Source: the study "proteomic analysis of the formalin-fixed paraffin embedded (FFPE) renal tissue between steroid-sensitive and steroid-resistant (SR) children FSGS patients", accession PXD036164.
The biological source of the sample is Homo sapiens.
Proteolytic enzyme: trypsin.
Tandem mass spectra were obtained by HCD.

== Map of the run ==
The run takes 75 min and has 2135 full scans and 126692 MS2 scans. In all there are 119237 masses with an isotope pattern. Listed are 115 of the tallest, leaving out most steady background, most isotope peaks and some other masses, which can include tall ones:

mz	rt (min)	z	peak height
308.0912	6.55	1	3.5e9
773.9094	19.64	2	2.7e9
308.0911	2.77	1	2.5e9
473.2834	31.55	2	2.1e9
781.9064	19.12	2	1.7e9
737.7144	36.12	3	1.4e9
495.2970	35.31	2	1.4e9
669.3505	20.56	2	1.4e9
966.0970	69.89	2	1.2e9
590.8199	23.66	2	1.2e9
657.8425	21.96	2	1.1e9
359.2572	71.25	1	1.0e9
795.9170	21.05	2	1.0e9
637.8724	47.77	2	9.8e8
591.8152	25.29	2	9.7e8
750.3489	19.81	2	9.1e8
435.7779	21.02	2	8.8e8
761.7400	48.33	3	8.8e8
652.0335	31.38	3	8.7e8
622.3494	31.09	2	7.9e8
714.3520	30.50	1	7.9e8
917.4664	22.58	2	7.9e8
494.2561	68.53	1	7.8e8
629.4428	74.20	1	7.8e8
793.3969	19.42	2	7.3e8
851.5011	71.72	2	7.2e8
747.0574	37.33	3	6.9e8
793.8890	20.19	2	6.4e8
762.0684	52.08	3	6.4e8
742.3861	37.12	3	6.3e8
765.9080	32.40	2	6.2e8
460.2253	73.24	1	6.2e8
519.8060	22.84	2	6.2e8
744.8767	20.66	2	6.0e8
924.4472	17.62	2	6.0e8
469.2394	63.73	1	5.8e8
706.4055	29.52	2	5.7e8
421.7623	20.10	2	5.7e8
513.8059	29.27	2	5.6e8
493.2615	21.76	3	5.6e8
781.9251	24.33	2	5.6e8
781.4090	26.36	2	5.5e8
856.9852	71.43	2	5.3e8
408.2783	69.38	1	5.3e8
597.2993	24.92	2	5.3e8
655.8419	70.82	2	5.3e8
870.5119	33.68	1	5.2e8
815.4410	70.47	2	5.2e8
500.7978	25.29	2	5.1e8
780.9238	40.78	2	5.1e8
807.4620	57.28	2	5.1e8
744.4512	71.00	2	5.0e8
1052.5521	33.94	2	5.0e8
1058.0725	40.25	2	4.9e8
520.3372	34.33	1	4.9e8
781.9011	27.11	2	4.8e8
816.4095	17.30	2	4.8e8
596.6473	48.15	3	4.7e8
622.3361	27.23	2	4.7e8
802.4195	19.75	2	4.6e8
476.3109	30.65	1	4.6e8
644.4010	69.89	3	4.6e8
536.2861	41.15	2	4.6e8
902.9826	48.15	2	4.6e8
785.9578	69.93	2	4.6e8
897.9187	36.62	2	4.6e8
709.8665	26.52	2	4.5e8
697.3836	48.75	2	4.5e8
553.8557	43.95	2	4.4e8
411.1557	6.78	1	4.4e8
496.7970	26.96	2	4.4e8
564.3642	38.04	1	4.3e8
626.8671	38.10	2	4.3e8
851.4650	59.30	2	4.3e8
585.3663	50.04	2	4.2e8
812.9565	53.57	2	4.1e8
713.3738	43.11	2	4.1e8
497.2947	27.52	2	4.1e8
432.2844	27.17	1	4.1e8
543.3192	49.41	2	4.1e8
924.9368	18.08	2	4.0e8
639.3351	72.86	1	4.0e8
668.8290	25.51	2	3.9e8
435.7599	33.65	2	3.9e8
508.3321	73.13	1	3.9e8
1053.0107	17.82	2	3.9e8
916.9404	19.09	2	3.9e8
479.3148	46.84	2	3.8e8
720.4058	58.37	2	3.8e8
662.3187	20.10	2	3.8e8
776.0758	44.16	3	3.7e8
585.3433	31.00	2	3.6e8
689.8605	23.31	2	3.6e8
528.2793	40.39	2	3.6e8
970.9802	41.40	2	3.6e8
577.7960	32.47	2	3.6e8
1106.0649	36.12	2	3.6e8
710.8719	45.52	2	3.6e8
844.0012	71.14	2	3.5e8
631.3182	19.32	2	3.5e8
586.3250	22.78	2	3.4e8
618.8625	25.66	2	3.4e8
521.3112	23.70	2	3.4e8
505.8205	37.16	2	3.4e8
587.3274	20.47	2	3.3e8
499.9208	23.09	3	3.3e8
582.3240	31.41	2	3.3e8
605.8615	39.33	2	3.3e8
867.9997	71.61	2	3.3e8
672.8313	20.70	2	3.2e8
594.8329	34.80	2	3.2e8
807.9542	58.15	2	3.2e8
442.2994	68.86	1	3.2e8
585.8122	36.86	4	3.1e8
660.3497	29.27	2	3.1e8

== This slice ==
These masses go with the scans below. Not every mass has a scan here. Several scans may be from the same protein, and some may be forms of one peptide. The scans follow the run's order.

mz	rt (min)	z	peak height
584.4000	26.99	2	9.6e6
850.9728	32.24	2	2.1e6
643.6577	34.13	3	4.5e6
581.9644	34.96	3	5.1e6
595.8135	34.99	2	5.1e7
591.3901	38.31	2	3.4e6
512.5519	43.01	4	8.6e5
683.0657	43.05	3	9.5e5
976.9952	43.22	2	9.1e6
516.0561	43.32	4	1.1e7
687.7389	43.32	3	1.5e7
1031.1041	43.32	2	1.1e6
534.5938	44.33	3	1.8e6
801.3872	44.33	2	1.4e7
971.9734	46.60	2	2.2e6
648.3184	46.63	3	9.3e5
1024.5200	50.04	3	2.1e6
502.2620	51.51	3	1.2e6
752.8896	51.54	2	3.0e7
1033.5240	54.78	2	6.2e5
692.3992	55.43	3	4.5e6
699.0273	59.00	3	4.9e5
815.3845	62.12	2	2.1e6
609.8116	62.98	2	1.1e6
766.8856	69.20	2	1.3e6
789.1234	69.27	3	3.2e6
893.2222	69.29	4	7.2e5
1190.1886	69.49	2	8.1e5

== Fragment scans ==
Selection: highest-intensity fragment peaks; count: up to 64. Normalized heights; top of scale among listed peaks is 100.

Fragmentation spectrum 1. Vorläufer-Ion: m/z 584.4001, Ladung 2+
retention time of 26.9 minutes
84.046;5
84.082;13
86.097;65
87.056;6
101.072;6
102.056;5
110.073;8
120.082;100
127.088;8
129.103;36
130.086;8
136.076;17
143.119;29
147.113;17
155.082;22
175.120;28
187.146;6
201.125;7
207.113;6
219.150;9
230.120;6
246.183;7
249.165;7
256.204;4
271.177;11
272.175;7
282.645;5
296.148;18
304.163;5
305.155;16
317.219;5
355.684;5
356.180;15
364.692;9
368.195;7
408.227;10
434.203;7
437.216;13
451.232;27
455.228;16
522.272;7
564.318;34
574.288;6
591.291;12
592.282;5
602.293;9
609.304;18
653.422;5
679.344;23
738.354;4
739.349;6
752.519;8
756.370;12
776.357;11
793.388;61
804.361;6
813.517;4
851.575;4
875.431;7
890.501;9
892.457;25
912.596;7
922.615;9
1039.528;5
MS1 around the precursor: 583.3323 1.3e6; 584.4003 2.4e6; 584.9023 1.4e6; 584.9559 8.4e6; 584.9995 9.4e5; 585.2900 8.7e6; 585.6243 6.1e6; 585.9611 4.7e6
Marked peaks:
84.05  Imm-Q-NH3
84.08  Imm-K-NH3
86.10  Imm-L/I
101.07  Imm-Q
129.10  y_1-H2O
130.09  y_1-NH3
147.11  y_1
246.18  y_2
256.20  b_2
317.22  y_3
813.52  y_8
851.58  b_8
912.60  y_9
922.62  b_9
Sequence: LK(me)VGLQVVAVK
Estimated confidence: 0.75
Competing matches: none

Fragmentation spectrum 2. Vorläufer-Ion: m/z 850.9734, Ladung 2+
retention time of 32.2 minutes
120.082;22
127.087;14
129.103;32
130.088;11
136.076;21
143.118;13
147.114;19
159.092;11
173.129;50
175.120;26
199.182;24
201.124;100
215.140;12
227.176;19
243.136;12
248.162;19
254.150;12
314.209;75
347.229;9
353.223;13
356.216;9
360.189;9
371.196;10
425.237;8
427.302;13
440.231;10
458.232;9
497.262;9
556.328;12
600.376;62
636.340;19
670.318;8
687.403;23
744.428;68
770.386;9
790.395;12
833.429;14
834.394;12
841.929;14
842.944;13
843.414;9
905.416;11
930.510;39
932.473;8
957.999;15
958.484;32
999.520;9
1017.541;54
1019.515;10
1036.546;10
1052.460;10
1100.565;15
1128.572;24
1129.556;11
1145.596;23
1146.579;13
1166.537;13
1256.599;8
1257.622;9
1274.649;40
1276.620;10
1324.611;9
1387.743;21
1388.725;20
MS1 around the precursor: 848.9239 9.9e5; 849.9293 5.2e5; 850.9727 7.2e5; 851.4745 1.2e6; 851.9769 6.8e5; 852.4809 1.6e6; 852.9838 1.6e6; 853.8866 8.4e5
Marked peaks:
129.10  y_1-H2O
130.09  y_1-NH3
147.11  y_1
159.09  Imm-W
173.13  a_2
199.18  internal II-CO
201.12  b_2
215.14  internal IE-CO
227.18  internal II
243.14  internal IE
248.16  y_2
254.15  internal PK(fo)
314.21  b_3
347.23  y_3
353.22  internal PK(fo)V
371.20  internal IEQ
600.38  y_5
687.40  y_6
744.43  y_7
930.51  y_8
999.52  y_9-H2O
1017.54  y_9
1128.57  y_10-NH3
1145.60  y_10
1257.62  y_11-NH3
1274.65  y_11
1387.74  y_12
Sequence: TVIIEQSWGSPK(fo)VTK
Estimated confidence: 0.90
Competing matches: none

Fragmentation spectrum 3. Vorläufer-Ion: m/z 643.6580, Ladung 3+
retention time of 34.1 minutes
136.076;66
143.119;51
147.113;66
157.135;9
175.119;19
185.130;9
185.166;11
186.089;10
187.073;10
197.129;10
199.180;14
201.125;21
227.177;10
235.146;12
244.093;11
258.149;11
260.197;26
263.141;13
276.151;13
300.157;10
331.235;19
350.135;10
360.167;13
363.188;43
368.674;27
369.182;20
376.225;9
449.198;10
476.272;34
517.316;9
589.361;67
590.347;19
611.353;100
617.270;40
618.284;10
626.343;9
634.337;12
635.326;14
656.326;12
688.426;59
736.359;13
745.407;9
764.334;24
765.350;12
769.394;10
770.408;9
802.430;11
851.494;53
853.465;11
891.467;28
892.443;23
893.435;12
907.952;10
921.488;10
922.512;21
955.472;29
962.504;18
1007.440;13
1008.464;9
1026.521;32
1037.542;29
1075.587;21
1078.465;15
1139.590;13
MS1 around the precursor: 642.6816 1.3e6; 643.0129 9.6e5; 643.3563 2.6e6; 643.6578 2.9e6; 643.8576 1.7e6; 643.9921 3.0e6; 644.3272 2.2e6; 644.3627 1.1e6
Marked peaks:
136.08  Imm-Y
147.11  y_1
186.09  b_2
187.07  internal DA
199.18  internal LL-CO
201.13  internal LS
227.18  internal LL
235.15  internal YV-CO
244.09  internal QD
258.15  y_2-H2O
263.14  internal YV
276.15  y_2
350.14  internal DAY
363.19  y_3
376.23  internal YVL
476.27  y_4
589.36  y_5
617.27  b_5
688.43  y_6
764.33  b_6
851.49  y_7
922.51  y_8
1007.44  b_8
1037.54  y_9
1078.47  b_9
Sequence: GQK(me)C(cam)EFQDAYVLLSEK
Estimated confidence: 0.65
Competing matches: GQKC(cam)E(me)FQDAYVLLSEK (prob. 0.25)
The site of the modification is ambiguous.

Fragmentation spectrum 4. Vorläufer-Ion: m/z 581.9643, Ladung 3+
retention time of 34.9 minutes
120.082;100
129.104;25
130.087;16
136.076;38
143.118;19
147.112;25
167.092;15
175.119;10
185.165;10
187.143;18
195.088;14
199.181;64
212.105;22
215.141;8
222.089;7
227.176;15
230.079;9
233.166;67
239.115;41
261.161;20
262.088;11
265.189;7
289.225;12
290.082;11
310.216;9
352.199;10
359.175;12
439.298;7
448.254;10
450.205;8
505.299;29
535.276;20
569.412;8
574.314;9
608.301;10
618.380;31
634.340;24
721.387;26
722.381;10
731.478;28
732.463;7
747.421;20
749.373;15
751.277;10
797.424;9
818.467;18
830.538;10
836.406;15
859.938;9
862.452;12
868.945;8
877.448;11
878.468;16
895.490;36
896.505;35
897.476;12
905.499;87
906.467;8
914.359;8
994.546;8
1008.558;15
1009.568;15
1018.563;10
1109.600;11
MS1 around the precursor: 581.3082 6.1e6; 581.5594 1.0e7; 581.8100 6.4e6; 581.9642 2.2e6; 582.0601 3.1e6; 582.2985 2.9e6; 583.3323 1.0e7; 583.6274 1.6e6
Marked peaks:
120.08  Imm-F
129.10  y_1-H2O
130.09  y_1-NH3
136.08  Imm-Y
147.11  y_1
262.09  a_2
289.23  y_2
290.08  b_2
505.30  y_4
618.38  y_5
731.48  y_6
751.28  b_6
830.54  y_7
Sequence: C(cam)EFQDAYVLLSEK(me)K
Estimated confidence: 0.90
Competing matches: none

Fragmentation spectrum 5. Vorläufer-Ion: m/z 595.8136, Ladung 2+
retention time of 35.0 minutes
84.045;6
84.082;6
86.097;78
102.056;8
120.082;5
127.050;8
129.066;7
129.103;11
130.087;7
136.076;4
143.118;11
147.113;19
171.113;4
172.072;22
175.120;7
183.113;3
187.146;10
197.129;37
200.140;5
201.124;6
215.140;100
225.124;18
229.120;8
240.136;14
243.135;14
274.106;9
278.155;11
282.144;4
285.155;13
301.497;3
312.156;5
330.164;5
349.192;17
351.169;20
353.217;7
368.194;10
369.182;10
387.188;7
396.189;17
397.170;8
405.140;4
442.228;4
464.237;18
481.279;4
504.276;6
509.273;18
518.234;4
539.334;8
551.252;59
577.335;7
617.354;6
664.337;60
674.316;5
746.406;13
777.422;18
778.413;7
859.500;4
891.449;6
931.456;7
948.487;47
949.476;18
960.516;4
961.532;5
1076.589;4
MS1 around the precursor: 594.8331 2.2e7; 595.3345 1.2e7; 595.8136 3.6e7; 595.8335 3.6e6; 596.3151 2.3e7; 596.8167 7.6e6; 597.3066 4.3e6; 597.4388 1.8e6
Marked peaks:
84.05  Imm-E-H2O
84.08  Imm-K-NH3
86.10  Imm-L/I
102.06  a_1
129.10  y_1-H2O
130.09  y_1-NH3
143.12  internal IG-CO
147.11  y_1
171.11  internal IG
172.07  internal GN
183.11  internal IS-H2O
201.12  internal IS
215.14  a_2
225.12  b_2-H2O
243.14  b_2
274.11  internal SDA
278.16  y_2
282.14  b_3-H2O
285.16  internal IGN
349.19  y_3
387.19  internal ISDA
396.19  b_4-H2O
397.17  b_4-NH3
509.27  b_5-H2O
551.25  y_5
664.34  y_6
777.42  y_7
931.46  y_9-NH3
948.49  y_9
Sequence: EIGNIISDAMK
Estimated confidence: 0.99
Competing matches: none

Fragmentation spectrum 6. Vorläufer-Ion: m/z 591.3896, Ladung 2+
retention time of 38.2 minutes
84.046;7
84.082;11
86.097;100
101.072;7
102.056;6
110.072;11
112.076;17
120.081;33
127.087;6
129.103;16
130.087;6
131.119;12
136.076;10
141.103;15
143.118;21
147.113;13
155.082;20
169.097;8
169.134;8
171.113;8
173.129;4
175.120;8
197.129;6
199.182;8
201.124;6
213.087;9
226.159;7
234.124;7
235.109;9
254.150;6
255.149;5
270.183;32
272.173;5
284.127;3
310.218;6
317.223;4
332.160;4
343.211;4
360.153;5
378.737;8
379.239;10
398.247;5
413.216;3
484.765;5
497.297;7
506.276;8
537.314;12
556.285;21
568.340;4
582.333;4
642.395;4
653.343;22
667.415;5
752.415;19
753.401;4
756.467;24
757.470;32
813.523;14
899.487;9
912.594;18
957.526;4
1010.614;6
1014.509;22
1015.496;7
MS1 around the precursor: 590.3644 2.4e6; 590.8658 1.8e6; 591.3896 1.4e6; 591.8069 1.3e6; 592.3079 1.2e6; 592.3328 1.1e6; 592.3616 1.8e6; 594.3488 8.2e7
Marked peaks:
84.05  Imm-Q-NH3
84.08  Imm-K-NH3
86.10  Imm-L/I
101.07  Imm-Q
129.10  y_1-H2O
130.09  y_1-NH3
147.11  y_1
270.18  b_2
317.22  y_3
667.42  b_6
813.52  y_8
912.59  y_9
Sequence: LK(fo)VGLQVVAVK
Estimated confidence: 0.45
Competing matches: (fo)-LKVGLQVVAVK (prob. 0.40)
The site of the modification is ambiguous.

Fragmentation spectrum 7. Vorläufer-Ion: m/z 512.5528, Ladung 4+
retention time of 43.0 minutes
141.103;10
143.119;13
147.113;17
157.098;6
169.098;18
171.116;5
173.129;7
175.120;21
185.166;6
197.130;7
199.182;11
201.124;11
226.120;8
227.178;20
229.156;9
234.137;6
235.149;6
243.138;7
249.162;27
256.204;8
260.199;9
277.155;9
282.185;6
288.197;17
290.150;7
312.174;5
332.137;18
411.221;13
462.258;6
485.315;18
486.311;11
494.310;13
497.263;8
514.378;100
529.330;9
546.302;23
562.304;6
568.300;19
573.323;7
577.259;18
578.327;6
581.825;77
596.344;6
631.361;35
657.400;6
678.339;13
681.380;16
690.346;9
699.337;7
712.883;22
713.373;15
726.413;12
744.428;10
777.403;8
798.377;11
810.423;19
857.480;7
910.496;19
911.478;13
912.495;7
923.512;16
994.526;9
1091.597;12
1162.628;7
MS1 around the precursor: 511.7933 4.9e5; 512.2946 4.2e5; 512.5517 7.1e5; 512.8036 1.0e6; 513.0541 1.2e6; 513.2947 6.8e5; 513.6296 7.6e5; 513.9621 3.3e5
Marked peaks:
175.12  y_1
312.17  y_2
462.26  y_8++
497.26  y_4
529.33  b_5
546.30  y_10++
568.30  y_5
657.40  b_6
681.38  y_6
726.41  b_7-H2O
744.43  b_7
810.42  y_7
923.51  y_8
994.53  y_9
1091.60  y_10
Sequence: KISSIQSIVPALEIANAHR
Estimated confidence: 0.99
Competing matches: none

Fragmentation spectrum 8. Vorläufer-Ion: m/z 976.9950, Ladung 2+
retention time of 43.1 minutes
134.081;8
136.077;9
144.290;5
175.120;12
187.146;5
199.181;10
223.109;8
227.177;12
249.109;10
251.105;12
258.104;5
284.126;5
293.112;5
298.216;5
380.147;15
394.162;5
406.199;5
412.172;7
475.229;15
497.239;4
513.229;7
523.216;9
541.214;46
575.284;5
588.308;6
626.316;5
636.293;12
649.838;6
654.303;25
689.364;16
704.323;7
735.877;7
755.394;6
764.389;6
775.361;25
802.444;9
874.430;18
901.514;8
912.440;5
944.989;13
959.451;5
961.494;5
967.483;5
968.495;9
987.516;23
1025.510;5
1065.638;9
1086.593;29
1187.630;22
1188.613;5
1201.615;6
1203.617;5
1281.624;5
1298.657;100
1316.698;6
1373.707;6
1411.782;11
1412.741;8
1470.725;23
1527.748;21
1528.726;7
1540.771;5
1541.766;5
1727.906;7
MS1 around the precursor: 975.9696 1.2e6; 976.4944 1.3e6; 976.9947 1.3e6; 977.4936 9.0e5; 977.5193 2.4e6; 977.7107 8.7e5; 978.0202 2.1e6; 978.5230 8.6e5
Marked peaks:
175.12  y_1
187.15  a_2
755.39  y_12++
912.44  y_7
944.99  p-CH4SO++
1025.51  y_8
Sequence: TLNDELEIIEGM(ox)K(me)FDR
Estimated confidence: 0.20
Competing matches: TLNDELEIIE(me)GM(ox)KFDR (prob. 0.10); TLNDELEIIEGM(ox)KFD(me)R (prob. 0.05)
The site of the modification is ambiguous.

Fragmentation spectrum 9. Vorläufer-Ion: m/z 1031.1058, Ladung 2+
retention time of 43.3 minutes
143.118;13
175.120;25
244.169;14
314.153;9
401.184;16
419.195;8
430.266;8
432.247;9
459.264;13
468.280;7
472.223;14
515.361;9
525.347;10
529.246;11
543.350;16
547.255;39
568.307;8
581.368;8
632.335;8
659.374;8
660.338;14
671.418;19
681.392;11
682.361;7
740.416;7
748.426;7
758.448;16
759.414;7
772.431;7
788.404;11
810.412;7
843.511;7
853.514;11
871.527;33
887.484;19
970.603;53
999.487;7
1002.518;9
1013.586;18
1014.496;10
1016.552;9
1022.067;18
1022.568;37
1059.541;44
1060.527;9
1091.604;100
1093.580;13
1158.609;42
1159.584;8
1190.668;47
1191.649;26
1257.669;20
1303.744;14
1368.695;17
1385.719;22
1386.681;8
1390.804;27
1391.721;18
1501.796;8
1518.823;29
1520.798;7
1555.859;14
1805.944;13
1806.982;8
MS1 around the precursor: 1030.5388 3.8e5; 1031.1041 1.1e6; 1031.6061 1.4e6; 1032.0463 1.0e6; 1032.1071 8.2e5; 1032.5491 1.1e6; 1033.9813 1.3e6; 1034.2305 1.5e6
Against scan 7, the neutral mass is about 14.01 Da heavier. Shared peaks include scan 7's y_1, y_5, y_6, y_7 and y_10. Shifted by that mass: scan 7's b_5 to 543.35, b_6 to 671.42, b_7 to 758.45.
Marked peaks:
175.12  y_1
430.27  b_4
515.36  a_5
525.35  b_5-H2O
543.35  b_5
568.31  y_5
671.42  b_6
681.39  y_6
740.42  b_7-H2O
758.45  b_7
810.41  y_7
853.51  b_8-H2O
871.53  b_8
970.60  b_9
1022.57  p-NH3++
1091.60  y_10
1190.67  y_11
1303.74  y_12
1390.80  y_13
1501.80  y_14-NH3
1518.82  y_14
Sequence: K(me)ISSIQSIVPALEIANAHR
Estimated confidence: 0.90
Competing matches: none

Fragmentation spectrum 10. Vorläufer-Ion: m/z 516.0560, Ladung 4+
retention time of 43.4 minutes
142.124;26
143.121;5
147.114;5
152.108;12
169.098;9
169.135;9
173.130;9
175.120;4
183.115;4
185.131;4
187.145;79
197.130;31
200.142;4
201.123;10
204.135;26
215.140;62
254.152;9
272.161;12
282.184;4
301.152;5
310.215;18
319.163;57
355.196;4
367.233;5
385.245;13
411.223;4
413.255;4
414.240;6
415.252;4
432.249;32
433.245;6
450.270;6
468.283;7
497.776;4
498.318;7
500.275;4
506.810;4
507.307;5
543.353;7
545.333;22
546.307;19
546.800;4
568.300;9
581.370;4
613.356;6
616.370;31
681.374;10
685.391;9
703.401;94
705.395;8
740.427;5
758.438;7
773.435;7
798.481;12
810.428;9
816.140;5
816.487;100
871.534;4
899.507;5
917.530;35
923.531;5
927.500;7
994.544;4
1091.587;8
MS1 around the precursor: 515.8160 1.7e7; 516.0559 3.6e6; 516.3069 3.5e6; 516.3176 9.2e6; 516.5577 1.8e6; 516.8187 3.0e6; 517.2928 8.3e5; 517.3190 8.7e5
Marked peaks:
175.12  y_1
497.78  y_9++
543.35  b_5
546.31  y_10++
568.30  y_5
681.37  y_6
740.43  b_7-H2O
758.44  b_7
810.43  y_7
871.53  b_8
994.54  y_9
1091.59  y_10
Sequence: K(me)ISSIQSIVPALEIANAHR
Estimated confidence: 0.40
Competing matches: none

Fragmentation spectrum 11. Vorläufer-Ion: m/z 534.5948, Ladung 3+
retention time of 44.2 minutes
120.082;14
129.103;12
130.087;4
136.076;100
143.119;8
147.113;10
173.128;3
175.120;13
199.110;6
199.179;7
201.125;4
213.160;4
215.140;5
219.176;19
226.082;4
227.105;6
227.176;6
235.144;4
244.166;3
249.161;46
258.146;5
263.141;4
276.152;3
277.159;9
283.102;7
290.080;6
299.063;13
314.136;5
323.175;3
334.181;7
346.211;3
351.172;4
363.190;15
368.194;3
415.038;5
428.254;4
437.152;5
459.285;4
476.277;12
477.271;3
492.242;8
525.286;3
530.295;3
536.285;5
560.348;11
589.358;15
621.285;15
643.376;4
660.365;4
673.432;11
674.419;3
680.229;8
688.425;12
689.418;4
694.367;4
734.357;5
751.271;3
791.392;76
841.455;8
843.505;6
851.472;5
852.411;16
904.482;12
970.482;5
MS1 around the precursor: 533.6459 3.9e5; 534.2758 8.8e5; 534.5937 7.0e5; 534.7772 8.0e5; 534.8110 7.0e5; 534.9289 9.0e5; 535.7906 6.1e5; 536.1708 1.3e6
Compared with scan 4, this peptide measures about 142.11 Da lighter. Shared peaks include that scan's b_2, b_6 and y_1. Moved by the same mass: scan 4's y_4 to 363.19 (y_3 here), y_5 to 476.28 (y_4 here), y_6 to 589.36 (y_5 here), y_7 to 688.43 (y_6 here).
Marked peaks:
120.08  Imm-F
129.10  y_1-H2O
130.09  y_1-NH3
136.08  Imm-Y
147.11  y_1
258.15  y_2-H2O
276.15  y_2
290.08  b_2
363.19  y_3
437.15  b_3
476.28  y_4
589.36  y_5
680.23  b_5
688.43  y_6
751.27  b_6
851.47  y_7
Sequence: C(cam)EFQDAYVLLSEK
Estimated confidence: 0.99
Competing matches: none

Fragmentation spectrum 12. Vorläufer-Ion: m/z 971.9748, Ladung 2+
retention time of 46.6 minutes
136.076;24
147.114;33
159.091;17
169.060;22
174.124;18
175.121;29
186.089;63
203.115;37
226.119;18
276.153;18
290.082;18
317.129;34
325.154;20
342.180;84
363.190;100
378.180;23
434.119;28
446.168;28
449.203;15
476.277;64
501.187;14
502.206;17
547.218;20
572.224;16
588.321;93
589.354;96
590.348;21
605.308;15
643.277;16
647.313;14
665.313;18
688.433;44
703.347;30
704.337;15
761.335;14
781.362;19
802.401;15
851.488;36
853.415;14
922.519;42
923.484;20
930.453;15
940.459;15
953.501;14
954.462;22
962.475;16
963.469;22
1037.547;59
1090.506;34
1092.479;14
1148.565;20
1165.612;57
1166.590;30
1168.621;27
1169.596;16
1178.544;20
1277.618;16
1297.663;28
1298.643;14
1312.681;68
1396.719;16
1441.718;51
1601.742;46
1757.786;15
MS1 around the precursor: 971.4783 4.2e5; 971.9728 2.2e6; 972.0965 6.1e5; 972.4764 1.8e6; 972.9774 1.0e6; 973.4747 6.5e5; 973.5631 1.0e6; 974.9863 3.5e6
Relative to scan 11, the neutral mass is about 341.17 Da heavier. Recurring here: that scan's y_1, y_2, y_3, y_4, y_5, y_6 and y_7.
Marked peaks:
136.08  Imm-Y
147.11  y_1
169.06  b_2-NH3
186.09  b_2
276.15  y_2
290.08  internal C(cam)E
317.13  internal K(fo)C(cam)
325.15  b_3-NH3
342.18  b_3
363.19  y_3
446.17  internal K(fo)C(cam)E
449.20  internal DAYV
476.28  y_4
502.21  b_4
589.35  y_5
688.43  y_6
851.49  y_7
922.52  y_8
963.47  p-NH3++
1037.55  y_9
1148.57  y_10-NH3
1165.61  y_10
1312.68  y_11
1441.72  y_12
1601.74  y_13
Sequence: GQK(fo)C(cam)EFQDAYVLLSEK
Estimated confidence: 0.90
Competing matches: none

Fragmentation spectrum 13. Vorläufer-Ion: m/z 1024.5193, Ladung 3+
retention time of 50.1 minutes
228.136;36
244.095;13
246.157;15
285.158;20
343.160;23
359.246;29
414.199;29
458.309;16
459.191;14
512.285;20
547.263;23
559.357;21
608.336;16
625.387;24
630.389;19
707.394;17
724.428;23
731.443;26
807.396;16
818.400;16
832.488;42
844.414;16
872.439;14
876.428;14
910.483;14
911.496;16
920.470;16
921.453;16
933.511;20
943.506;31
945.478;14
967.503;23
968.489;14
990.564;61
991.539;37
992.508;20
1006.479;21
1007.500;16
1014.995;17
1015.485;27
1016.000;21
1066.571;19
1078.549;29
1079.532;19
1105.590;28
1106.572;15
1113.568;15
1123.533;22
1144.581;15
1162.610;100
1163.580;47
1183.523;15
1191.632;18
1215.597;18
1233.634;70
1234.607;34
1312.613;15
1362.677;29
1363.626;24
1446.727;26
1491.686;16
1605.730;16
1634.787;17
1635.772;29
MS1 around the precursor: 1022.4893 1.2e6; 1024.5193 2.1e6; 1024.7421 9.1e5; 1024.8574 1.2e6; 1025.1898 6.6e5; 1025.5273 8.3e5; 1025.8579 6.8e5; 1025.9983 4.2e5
Marked peaks:
228.14  b_2
244.10  internal QD
246.16  y_2
285.16  b_3
343.16  internal VQD
359.25  y_3
414.20  internal QDVA
458.31  y_4
512.29  b_5
559.36  y_5
608.34  b_6-NH3
630.39  y_6
724.43  b_7
731.44  y_7
832.49  y_8
967.50  b_9
990.56  y_10
1066.57  b_10
1105.59  y_11
1144.58  y_12-H2O
1162.61  y_12
1215.60  y_24-NH3++
1233.63  y_13
1362.68  y_14
Sequence: NIGAK(fo)LVQDVANNTNEEAGDGTTTATVLAR
Estimated confidence: 0.90
Competing matches: none

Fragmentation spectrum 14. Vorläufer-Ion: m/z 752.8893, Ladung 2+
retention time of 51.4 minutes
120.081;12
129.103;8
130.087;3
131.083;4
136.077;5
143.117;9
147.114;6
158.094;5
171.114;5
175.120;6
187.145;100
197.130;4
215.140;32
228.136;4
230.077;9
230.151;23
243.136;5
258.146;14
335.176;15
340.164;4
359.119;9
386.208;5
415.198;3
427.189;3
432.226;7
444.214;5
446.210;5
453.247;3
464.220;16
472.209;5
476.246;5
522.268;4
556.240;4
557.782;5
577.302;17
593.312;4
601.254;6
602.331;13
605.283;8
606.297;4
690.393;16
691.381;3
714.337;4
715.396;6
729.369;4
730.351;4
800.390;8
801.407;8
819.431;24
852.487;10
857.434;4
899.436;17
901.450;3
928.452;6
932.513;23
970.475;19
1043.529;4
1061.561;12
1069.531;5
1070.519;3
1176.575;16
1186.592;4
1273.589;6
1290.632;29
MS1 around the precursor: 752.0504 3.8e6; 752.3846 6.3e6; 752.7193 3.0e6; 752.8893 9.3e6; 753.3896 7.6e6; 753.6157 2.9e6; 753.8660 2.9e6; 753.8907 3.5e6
Marked peaks:
129.10  y_1-H2O
130.09  y_1-NH3
147.11  y_1
187.15  a_2
197.13  b_2-H2O
215.14  b_2
228.14  internal LN
230.08  internal ND
243.14  internal EL
335.18  y_3
359.12  internal NDE
427.19  b_4-NH3
444.21  b_4
446.21  y_4-H2O
464.22  y_4
472.21  internal LNDE
577.30  y_5
690.39  y_6
819.43  y_7
928.45  b_8
932.51  y_8
1061.56  y_9
1176.58  y_10
1273.59  y_11-NH3
1290.63  y_11
Sequence: TLNDELEIIEGMK
Estimated confidence: 0.99
Competing matches: none

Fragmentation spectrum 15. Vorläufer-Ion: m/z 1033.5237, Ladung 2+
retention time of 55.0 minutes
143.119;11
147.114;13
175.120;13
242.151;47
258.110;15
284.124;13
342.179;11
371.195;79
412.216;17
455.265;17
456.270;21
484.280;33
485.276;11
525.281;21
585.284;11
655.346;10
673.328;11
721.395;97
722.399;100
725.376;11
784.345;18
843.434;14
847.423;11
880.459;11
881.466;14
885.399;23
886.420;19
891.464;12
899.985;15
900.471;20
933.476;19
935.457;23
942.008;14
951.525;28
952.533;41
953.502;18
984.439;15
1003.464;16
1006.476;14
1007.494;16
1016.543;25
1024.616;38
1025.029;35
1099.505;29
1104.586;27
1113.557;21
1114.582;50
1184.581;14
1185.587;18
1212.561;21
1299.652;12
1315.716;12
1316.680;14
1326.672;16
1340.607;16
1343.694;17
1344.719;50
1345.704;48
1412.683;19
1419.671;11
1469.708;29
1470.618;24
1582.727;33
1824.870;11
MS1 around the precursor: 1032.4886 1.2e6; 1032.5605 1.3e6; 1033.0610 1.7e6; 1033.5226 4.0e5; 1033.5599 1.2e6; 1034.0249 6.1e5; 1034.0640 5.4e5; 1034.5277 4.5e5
Marked peaks:
242.15  b_2
371.20  b_3
484.28  b_4
784.35  y_6
885.40  y_7
984.44  y_8
1212.56  y_10
1340.61  y_11
1582.73  y_13
1824.87  y_15
Sequence: IQEIIEQLDVTTSEYEK(fo)
Estimated confidence: 0.50
Competing matches: IQEIIEQLDVTT(fo)SEYEK (prob. 0.20); IQEIIEQLDVTTS(fo)EYEK (prob. 0.15)
The site of the modification is ambiguous.

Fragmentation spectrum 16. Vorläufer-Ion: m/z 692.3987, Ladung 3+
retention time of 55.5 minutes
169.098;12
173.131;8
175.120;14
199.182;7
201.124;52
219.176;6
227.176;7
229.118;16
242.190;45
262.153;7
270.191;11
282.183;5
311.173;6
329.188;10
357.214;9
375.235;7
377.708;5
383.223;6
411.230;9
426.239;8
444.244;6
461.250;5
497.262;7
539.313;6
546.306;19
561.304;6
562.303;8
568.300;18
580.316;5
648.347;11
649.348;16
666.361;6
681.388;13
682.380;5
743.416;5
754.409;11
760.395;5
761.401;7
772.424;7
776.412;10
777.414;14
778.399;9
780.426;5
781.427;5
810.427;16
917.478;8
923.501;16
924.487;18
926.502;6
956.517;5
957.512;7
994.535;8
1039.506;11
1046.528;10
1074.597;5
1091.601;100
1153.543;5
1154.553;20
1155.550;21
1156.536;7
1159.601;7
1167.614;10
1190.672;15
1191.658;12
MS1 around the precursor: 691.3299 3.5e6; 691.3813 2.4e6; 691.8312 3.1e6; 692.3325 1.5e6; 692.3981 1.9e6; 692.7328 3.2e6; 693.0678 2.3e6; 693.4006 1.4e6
Compared with scan 7, this peptide measures about 27.99 Da heavier. The peaks in common include scan 7's y_4, y_5, y_6, y_7, y_8, y_9, y_10 and y_10++. Shifted by that mass: scan 7's b_7 to 772.42.
Marked peaks:
169.10  internal PA
173.13  internal IS-CO
175.12  y_1
201.12  internal IS
242.19  a_2
282.18  internal PAL
357.21  b_3
377.71  b_7-H2O++
383.22  y_3
426.24  b_4-H2O
444.24  b_4
497.26  y_4
539.31  b_5-H2O
546.31  y_10++
568.30  y_5
681.39  y_6
754.41  b_7-H2O
772.42  b_7
810.43  y_7
923.50  y_8
994.54  y_9
1091.60  y_10
1190.67  y_11
Sequence: K(fo)ISSIQSIVPALEIANAHR
Estimated confidence: 0.55
Competing matches: (fo)-KISSIQSIVPALEIANAHR (prob. 0.30)
The site of the modification is ambiguous.

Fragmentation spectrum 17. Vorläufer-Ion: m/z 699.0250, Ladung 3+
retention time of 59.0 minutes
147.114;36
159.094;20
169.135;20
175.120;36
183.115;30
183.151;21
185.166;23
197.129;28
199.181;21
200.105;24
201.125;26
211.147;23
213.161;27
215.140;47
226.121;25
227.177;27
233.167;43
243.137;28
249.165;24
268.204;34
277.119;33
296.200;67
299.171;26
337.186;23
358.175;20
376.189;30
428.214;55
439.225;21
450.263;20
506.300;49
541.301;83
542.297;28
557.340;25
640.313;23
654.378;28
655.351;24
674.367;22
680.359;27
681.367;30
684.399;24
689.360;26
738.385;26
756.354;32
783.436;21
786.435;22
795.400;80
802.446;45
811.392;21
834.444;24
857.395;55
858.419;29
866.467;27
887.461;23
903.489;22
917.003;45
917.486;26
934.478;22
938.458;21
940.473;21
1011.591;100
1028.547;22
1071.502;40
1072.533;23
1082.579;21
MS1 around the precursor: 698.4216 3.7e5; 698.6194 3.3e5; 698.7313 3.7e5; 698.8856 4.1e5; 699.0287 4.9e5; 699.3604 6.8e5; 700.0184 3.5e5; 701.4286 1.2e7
Marked peaks:
147.11  y_1
299.17  b_2
428.21  b_3
439.23  y_3
541.30  b_4
654.38  b_5
756.35  y_6
783.44  b_6
834.44  y_14++
857.40  y_7
938.46  y_8-H2O
1071.50  y_9
Sequence: (cam)-IQEIIEQLDVTTSEYEK
Estimated confidence: 0.75
Competing matches: none

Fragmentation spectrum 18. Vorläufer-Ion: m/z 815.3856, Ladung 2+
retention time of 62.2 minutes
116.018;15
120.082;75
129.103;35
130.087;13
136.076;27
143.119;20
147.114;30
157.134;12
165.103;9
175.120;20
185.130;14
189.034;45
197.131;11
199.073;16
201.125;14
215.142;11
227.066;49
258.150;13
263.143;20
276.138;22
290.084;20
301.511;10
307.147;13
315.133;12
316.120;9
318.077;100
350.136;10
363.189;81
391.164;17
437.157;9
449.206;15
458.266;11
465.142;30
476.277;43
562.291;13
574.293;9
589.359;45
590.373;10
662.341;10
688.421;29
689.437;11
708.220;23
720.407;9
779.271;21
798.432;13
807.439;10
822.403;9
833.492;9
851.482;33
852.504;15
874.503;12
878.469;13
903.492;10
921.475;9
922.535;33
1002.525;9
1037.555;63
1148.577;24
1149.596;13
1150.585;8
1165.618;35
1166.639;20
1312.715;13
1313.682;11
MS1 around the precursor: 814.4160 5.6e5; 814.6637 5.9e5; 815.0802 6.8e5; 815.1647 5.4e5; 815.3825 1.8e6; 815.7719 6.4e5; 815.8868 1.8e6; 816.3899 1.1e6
Relative to scan 11, this peptide measures about 27.99 Da heavier. Shared peaks include that scan's y_1, y_3, y_4, y_5 and y_6. Shifted by that mass: scan 11's b_2 to 318.08, b_3 to 465.14, b_6 to 779.27.
Marked peaks:
120.08  Imm-F
129.10  y_1-H2O
130.09  y_1-NH3
136.08  Imm-Y
147.11  y_1
189.03  b_1
201.13  internal LS
263.14  internal YV
276.14  internal FQ
290.08  a_2
315.13  internal QDA
318.08  b_2
350.14  internal DAY
363.19  y_3
391.16  internal FQD
437.16  a_3
449.21  internal DAYV
458.27  y_4-H2O
465.14  b_3
476.28  y_4
589.36  y_5
688.42  y_6
779.27  b_6
922.54  y_8
1037.56  y_9
1148.58  y_10-NH3
1165.62  y_10
Sequence: (fo)-C(cam)EFQDAYVLLSEK
Estimated confidence: 0.90
Competing matches: none

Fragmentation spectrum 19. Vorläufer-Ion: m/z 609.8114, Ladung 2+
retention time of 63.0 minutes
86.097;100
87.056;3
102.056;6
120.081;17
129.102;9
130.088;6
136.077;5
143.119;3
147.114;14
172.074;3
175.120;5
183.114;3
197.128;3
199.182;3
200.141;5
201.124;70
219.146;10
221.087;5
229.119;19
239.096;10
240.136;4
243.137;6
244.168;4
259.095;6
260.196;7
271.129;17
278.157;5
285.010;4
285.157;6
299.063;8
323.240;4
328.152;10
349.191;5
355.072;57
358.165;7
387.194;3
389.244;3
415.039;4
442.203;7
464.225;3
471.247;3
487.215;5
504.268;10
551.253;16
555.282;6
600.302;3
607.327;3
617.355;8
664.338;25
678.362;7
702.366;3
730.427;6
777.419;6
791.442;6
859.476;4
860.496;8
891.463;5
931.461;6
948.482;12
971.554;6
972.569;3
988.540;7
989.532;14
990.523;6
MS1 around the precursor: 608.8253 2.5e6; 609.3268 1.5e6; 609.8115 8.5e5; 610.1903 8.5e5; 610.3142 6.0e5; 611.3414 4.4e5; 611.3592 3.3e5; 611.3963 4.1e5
Relative to scan 5, this peptide measures about 28.00 Da heavier. The peaks in common include that scan's y_1, y_2, y_3, y_5, y_6, y_7 and y_9. Shifted by that mass: scan 5's b_2 to 271.13.
Marked peaks:
86.10  Imm-L/I
87.06  Imm-N
102.06  Imm-E
129.10  y_1-H2O
130.09  y_1-NH3
147.11  y_1
243.14  a_2
271.13  b_2
278.16  y_2
285.16  internal IGN
328.15  b_3
349.19  y_3
442.20  b_4
464.23  y_4
551.25  y_5
555.28  b_5
664.34  y_6
777.42  y_7
891.46  y_8
931.46  y_9-NH3
948.48  y_9
Sequence: (fo)-EIGNIISDAMK
Estimated confidence: 0.90
Competing matches: none

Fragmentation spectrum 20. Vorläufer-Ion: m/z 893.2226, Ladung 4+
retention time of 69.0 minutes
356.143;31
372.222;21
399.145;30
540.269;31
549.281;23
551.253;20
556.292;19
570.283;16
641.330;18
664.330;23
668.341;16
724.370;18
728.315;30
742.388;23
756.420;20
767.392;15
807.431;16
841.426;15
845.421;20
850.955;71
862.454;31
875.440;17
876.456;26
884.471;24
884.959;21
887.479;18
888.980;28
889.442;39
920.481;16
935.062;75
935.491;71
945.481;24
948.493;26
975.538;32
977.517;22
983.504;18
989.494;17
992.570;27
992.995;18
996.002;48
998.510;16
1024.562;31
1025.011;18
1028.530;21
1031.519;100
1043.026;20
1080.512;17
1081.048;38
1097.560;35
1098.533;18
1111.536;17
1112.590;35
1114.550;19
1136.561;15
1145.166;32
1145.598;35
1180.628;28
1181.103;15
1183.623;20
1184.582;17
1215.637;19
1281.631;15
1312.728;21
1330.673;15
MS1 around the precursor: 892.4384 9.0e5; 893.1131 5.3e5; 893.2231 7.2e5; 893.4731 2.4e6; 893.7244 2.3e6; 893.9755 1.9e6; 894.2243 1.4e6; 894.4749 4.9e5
Marked peaks:
356.14  internal PEE
540.27  y_15+++
549.28  b_10++
551.25  y_5
641.33  b_12++
664.33  y_6
724.37  y_13++
845.42  y_16++
888.98  b_17-NH3++
945.48  y_18++
948.49  y_9
996.00  y_19++
1025.01  b_20-NH3++
1031.52  y_20++
1080.51  b_10-NH3
1081.05  y_21++
1097.56  b_10
1136.56  y_22-NH3++
1180.63  y_23++
Sequence: QSKPVTTPEEIAQVATISANGDK(me)EIGNIISDAMK
Estimated confidence: 0.20
Competing matches: QSKPVTTPEEIAQVATISANGDKE(me)IGNIISDAMK (prob. 0.10); QSKPVTTPEEIAQVATISANGD(me)KEIGNIISDAMK (prob. 0.05)
The site of the modification is ambiguous.

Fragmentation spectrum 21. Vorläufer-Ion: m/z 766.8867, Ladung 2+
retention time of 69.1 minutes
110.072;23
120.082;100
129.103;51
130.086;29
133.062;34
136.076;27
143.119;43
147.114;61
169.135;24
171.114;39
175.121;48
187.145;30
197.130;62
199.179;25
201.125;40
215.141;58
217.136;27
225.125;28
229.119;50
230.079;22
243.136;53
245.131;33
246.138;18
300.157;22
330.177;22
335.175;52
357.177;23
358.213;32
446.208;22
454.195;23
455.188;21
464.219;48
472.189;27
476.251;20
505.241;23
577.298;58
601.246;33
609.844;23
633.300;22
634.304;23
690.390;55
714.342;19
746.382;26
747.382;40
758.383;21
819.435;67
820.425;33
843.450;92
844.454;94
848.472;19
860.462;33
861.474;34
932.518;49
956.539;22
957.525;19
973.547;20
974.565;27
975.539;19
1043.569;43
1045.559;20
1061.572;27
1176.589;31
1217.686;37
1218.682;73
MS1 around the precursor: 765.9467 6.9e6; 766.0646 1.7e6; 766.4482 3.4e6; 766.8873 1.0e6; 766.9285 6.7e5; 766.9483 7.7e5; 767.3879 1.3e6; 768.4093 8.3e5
Against scan 14, this peptide measures about 27.99 Da heavier. Shared peaks include scan 14's y_3, y_4, y_5, y_6, y_7, y_8, y_9 and y_10. Shifted by that mass: that scan's b_2 to 243.14.
Marked peaks:
129.10  y_1-H2O
130.09  y_1-NH3
147.11  y_1
215.14  a_2
225.13  b_2-H2O
243.14  b_2
300.16  internal IEG
335.18  y_3
357.18  b_3
446.21  y_4-H2O
454.20  b_4-H2O
464.22  y_4
577.30  y_5
601.25  b_5
690.39  y_6
714.34  b_6
819.44  y_7
932.52  y_8
1061.57  y_9
1176.59  y_10
Sequence: (fo)-TLNDELEIIEGMK
Estimated confidence: 0.80
Competing matches: none

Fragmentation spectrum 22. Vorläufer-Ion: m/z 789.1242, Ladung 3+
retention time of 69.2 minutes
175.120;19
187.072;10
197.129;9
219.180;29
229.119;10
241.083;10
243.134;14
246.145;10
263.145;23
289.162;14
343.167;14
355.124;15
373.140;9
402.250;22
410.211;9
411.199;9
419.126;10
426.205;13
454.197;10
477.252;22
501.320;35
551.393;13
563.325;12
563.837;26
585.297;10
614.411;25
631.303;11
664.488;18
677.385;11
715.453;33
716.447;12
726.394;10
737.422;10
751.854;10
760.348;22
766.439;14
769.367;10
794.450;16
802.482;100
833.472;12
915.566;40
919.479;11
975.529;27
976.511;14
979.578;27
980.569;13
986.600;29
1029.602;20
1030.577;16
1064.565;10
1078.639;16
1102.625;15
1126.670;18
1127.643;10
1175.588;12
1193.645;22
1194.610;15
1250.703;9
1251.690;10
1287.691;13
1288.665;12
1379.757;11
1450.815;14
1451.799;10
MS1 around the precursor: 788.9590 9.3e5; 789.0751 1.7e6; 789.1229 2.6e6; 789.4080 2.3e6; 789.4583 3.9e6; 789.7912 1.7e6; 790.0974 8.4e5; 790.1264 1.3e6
Marked peaks:
175.12  y_1
289.16  y_2
373.14  internal DGEA
402.25  y_3
501.32  y_4
551.39  b_5
664.49  b_6
715.45  y_6
802.48  y_7
915.57  y_8
979.58  b_9
986.60  y_9
1030.58  b_20-NH3++
1078.64  b_10
1250.70  b_12
1287.69  y_12
1379.76  b_13
Sequence: KPLVIIAEDVDGEALSTLVLNR
Estimated confidence: 0.99
Competing matches: none

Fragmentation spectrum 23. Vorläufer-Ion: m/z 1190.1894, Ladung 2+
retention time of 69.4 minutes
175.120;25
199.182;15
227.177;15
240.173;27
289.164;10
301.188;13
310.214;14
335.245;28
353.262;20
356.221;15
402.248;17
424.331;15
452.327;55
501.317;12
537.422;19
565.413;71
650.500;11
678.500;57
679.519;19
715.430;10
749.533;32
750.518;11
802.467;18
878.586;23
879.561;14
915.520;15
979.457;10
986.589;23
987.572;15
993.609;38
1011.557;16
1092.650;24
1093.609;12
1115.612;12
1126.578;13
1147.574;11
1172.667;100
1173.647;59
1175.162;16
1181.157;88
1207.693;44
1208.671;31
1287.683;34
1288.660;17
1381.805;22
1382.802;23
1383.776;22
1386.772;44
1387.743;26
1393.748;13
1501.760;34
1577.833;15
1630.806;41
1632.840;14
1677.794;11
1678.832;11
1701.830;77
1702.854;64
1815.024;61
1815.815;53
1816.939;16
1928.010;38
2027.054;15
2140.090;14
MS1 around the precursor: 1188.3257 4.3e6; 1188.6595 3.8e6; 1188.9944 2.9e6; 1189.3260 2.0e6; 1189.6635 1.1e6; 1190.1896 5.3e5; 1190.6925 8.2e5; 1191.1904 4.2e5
Against scan 22, this peptide measures about 14.01 Da heavier. Shared peaks include scan 22's y_1, y_2, y_3, y_4, y_7, y_9 and y_12. Moved by the same mass: that scan's b_5 to 565.41, b_6 to 678.50, b_9 to 993.61, b_10 to 1092.65, b_13 to 1393.75.
Marked peaks:
175.12  y_1
199.18  internal II-CO
227.18  internal II
240.17  b_2
289.16  y_2
310.21  internal PLV
335.25  b_3-H2O
353.26  b_3
402.25  y_3
424.33  a_4
452.33  b_4
501.32  y_4
565.41  b_5
650.50  a_6
678.50  b_6
749.53  b_7
802.47  y_7
878.59  b_8
986.59  y_9
993.61  b_9
1092.65  b_10
1172.67  y_11
1181.16  p-H2O++
1207.69  b_11
1287.68  y_12
1386.77  y_13
1393.75  b_13
1501.76  y_14
1630.81  y_15
1928.01  y_18
Sequence: K(me)PLVIIAEDVDGEALSTLVLNR
Estimated confidence: 0.70
Competing matches: PK(me)LVIIAEDVDGEALSTLVLNR (prob. 0.15)
Two adjacent residues could be the other way round.

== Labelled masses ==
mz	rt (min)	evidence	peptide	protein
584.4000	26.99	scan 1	LK(me)VGLQVVAVK (uncertain)	HSPD1, if the peptide is right
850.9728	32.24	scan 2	TVIIEQSWGSPK(fo)VTK	HSPD1
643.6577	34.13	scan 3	GQK(me)C(cam)EFQDAYVLLSEK (site uncertain)	HSPD1
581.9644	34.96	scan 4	C(cam)EFQDAYVLLSEK(me)K	HSPD1
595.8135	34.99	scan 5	EIGNIISDAMK	HSPD1
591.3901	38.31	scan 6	LK(fo)VGLQVVAVK (site uncertain)	HSPD1
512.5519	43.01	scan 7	KISSIQSIVPALEIANAHR	HSPD1
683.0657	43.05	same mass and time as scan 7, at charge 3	KISSIQSIVPALEIANAHR	HSPD1
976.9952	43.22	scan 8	TLNDELEIIEGM(ox)K(me)FDR (only a guess)	HSPD1, if the peptide is right
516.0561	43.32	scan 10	K(me)ISSIQSIVPALEIANAHR (only a guess)	HSPD1, if the peptide is right
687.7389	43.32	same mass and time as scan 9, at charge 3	K(me)ISSIQSIVPALEIANAHR	HSPD1
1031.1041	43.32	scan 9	K(me)ISSIQSIVPALEIANAHR	HSPD1
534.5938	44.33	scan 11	C(cam)EFQDAYVLLSEK	HSPD1
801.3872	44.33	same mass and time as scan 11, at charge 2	C(cam)EFQDAYVLLSEK	HSPD1
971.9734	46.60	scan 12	GQK(fo)C(cam)EFQDAYVLLSEK	HSPD1
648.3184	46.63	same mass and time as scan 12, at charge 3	GQK(fo)C(cam)EFQDAYVLLSEK	HSPD1
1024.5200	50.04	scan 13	NIGAK(fo)LVQDVANNTNEEAGDGTTTATVLAR	HSPD1
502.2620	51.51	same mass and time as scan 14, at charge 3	TLNDELEIIEGMK	HSPD1
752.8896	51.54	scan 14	TLNDELEIIEGMK	HSPD1
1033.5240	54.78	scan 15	IQEIIEQLDVTTSEYEK(fo) (site uncertain)	HSPD1
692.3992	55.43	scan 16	K(fo)ISSIQSIVPALEIANAHR (site uncertain)	HSPD1
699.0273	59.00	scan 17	(cam)-IQEIIEQLDVTTSEYEK (uncertain)	HSPD1, if the peptide is right
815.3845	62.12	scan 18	(fo)-C(cam)EFQDAYVLLSEK	HSPD1
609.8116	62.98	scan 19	(fo)-EIGNIISDAMK	HSPD1
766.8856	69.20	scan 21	(fo)-TLNDELEIIEGMK (uncertain)	HSPD1, if the peptide is right
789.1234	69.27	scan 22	KPLVIIAEDVDGEALSTLVLNR	HSPD1
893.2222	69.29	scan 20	QSKPVTTPEEIAQVATISANGDK(me)EIGNIISDAMK (only a guess)	HSPD1, if the peptide is right
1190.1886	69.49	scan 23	K(me)PLVIIAEDVDGEALSTLVLNR (uncertain)	HSPD1, if the peptide is right

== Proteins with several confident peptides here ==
- Scans 2, 3, 4, 5, 6, 7, 9, 11, 12, 13, 14, 15, 16, 18, 19 and 22: 11 peptides of 60 kDa heat shock protein, mitochondrial (HSPD1, P10809). These scans cover residues 61-75, 92-121, 181-191, 206-218, 234-301 and 371-387 of its 573 residues. Scans 1, 8, 10, 17, 20, 21 and 23 may belong here too.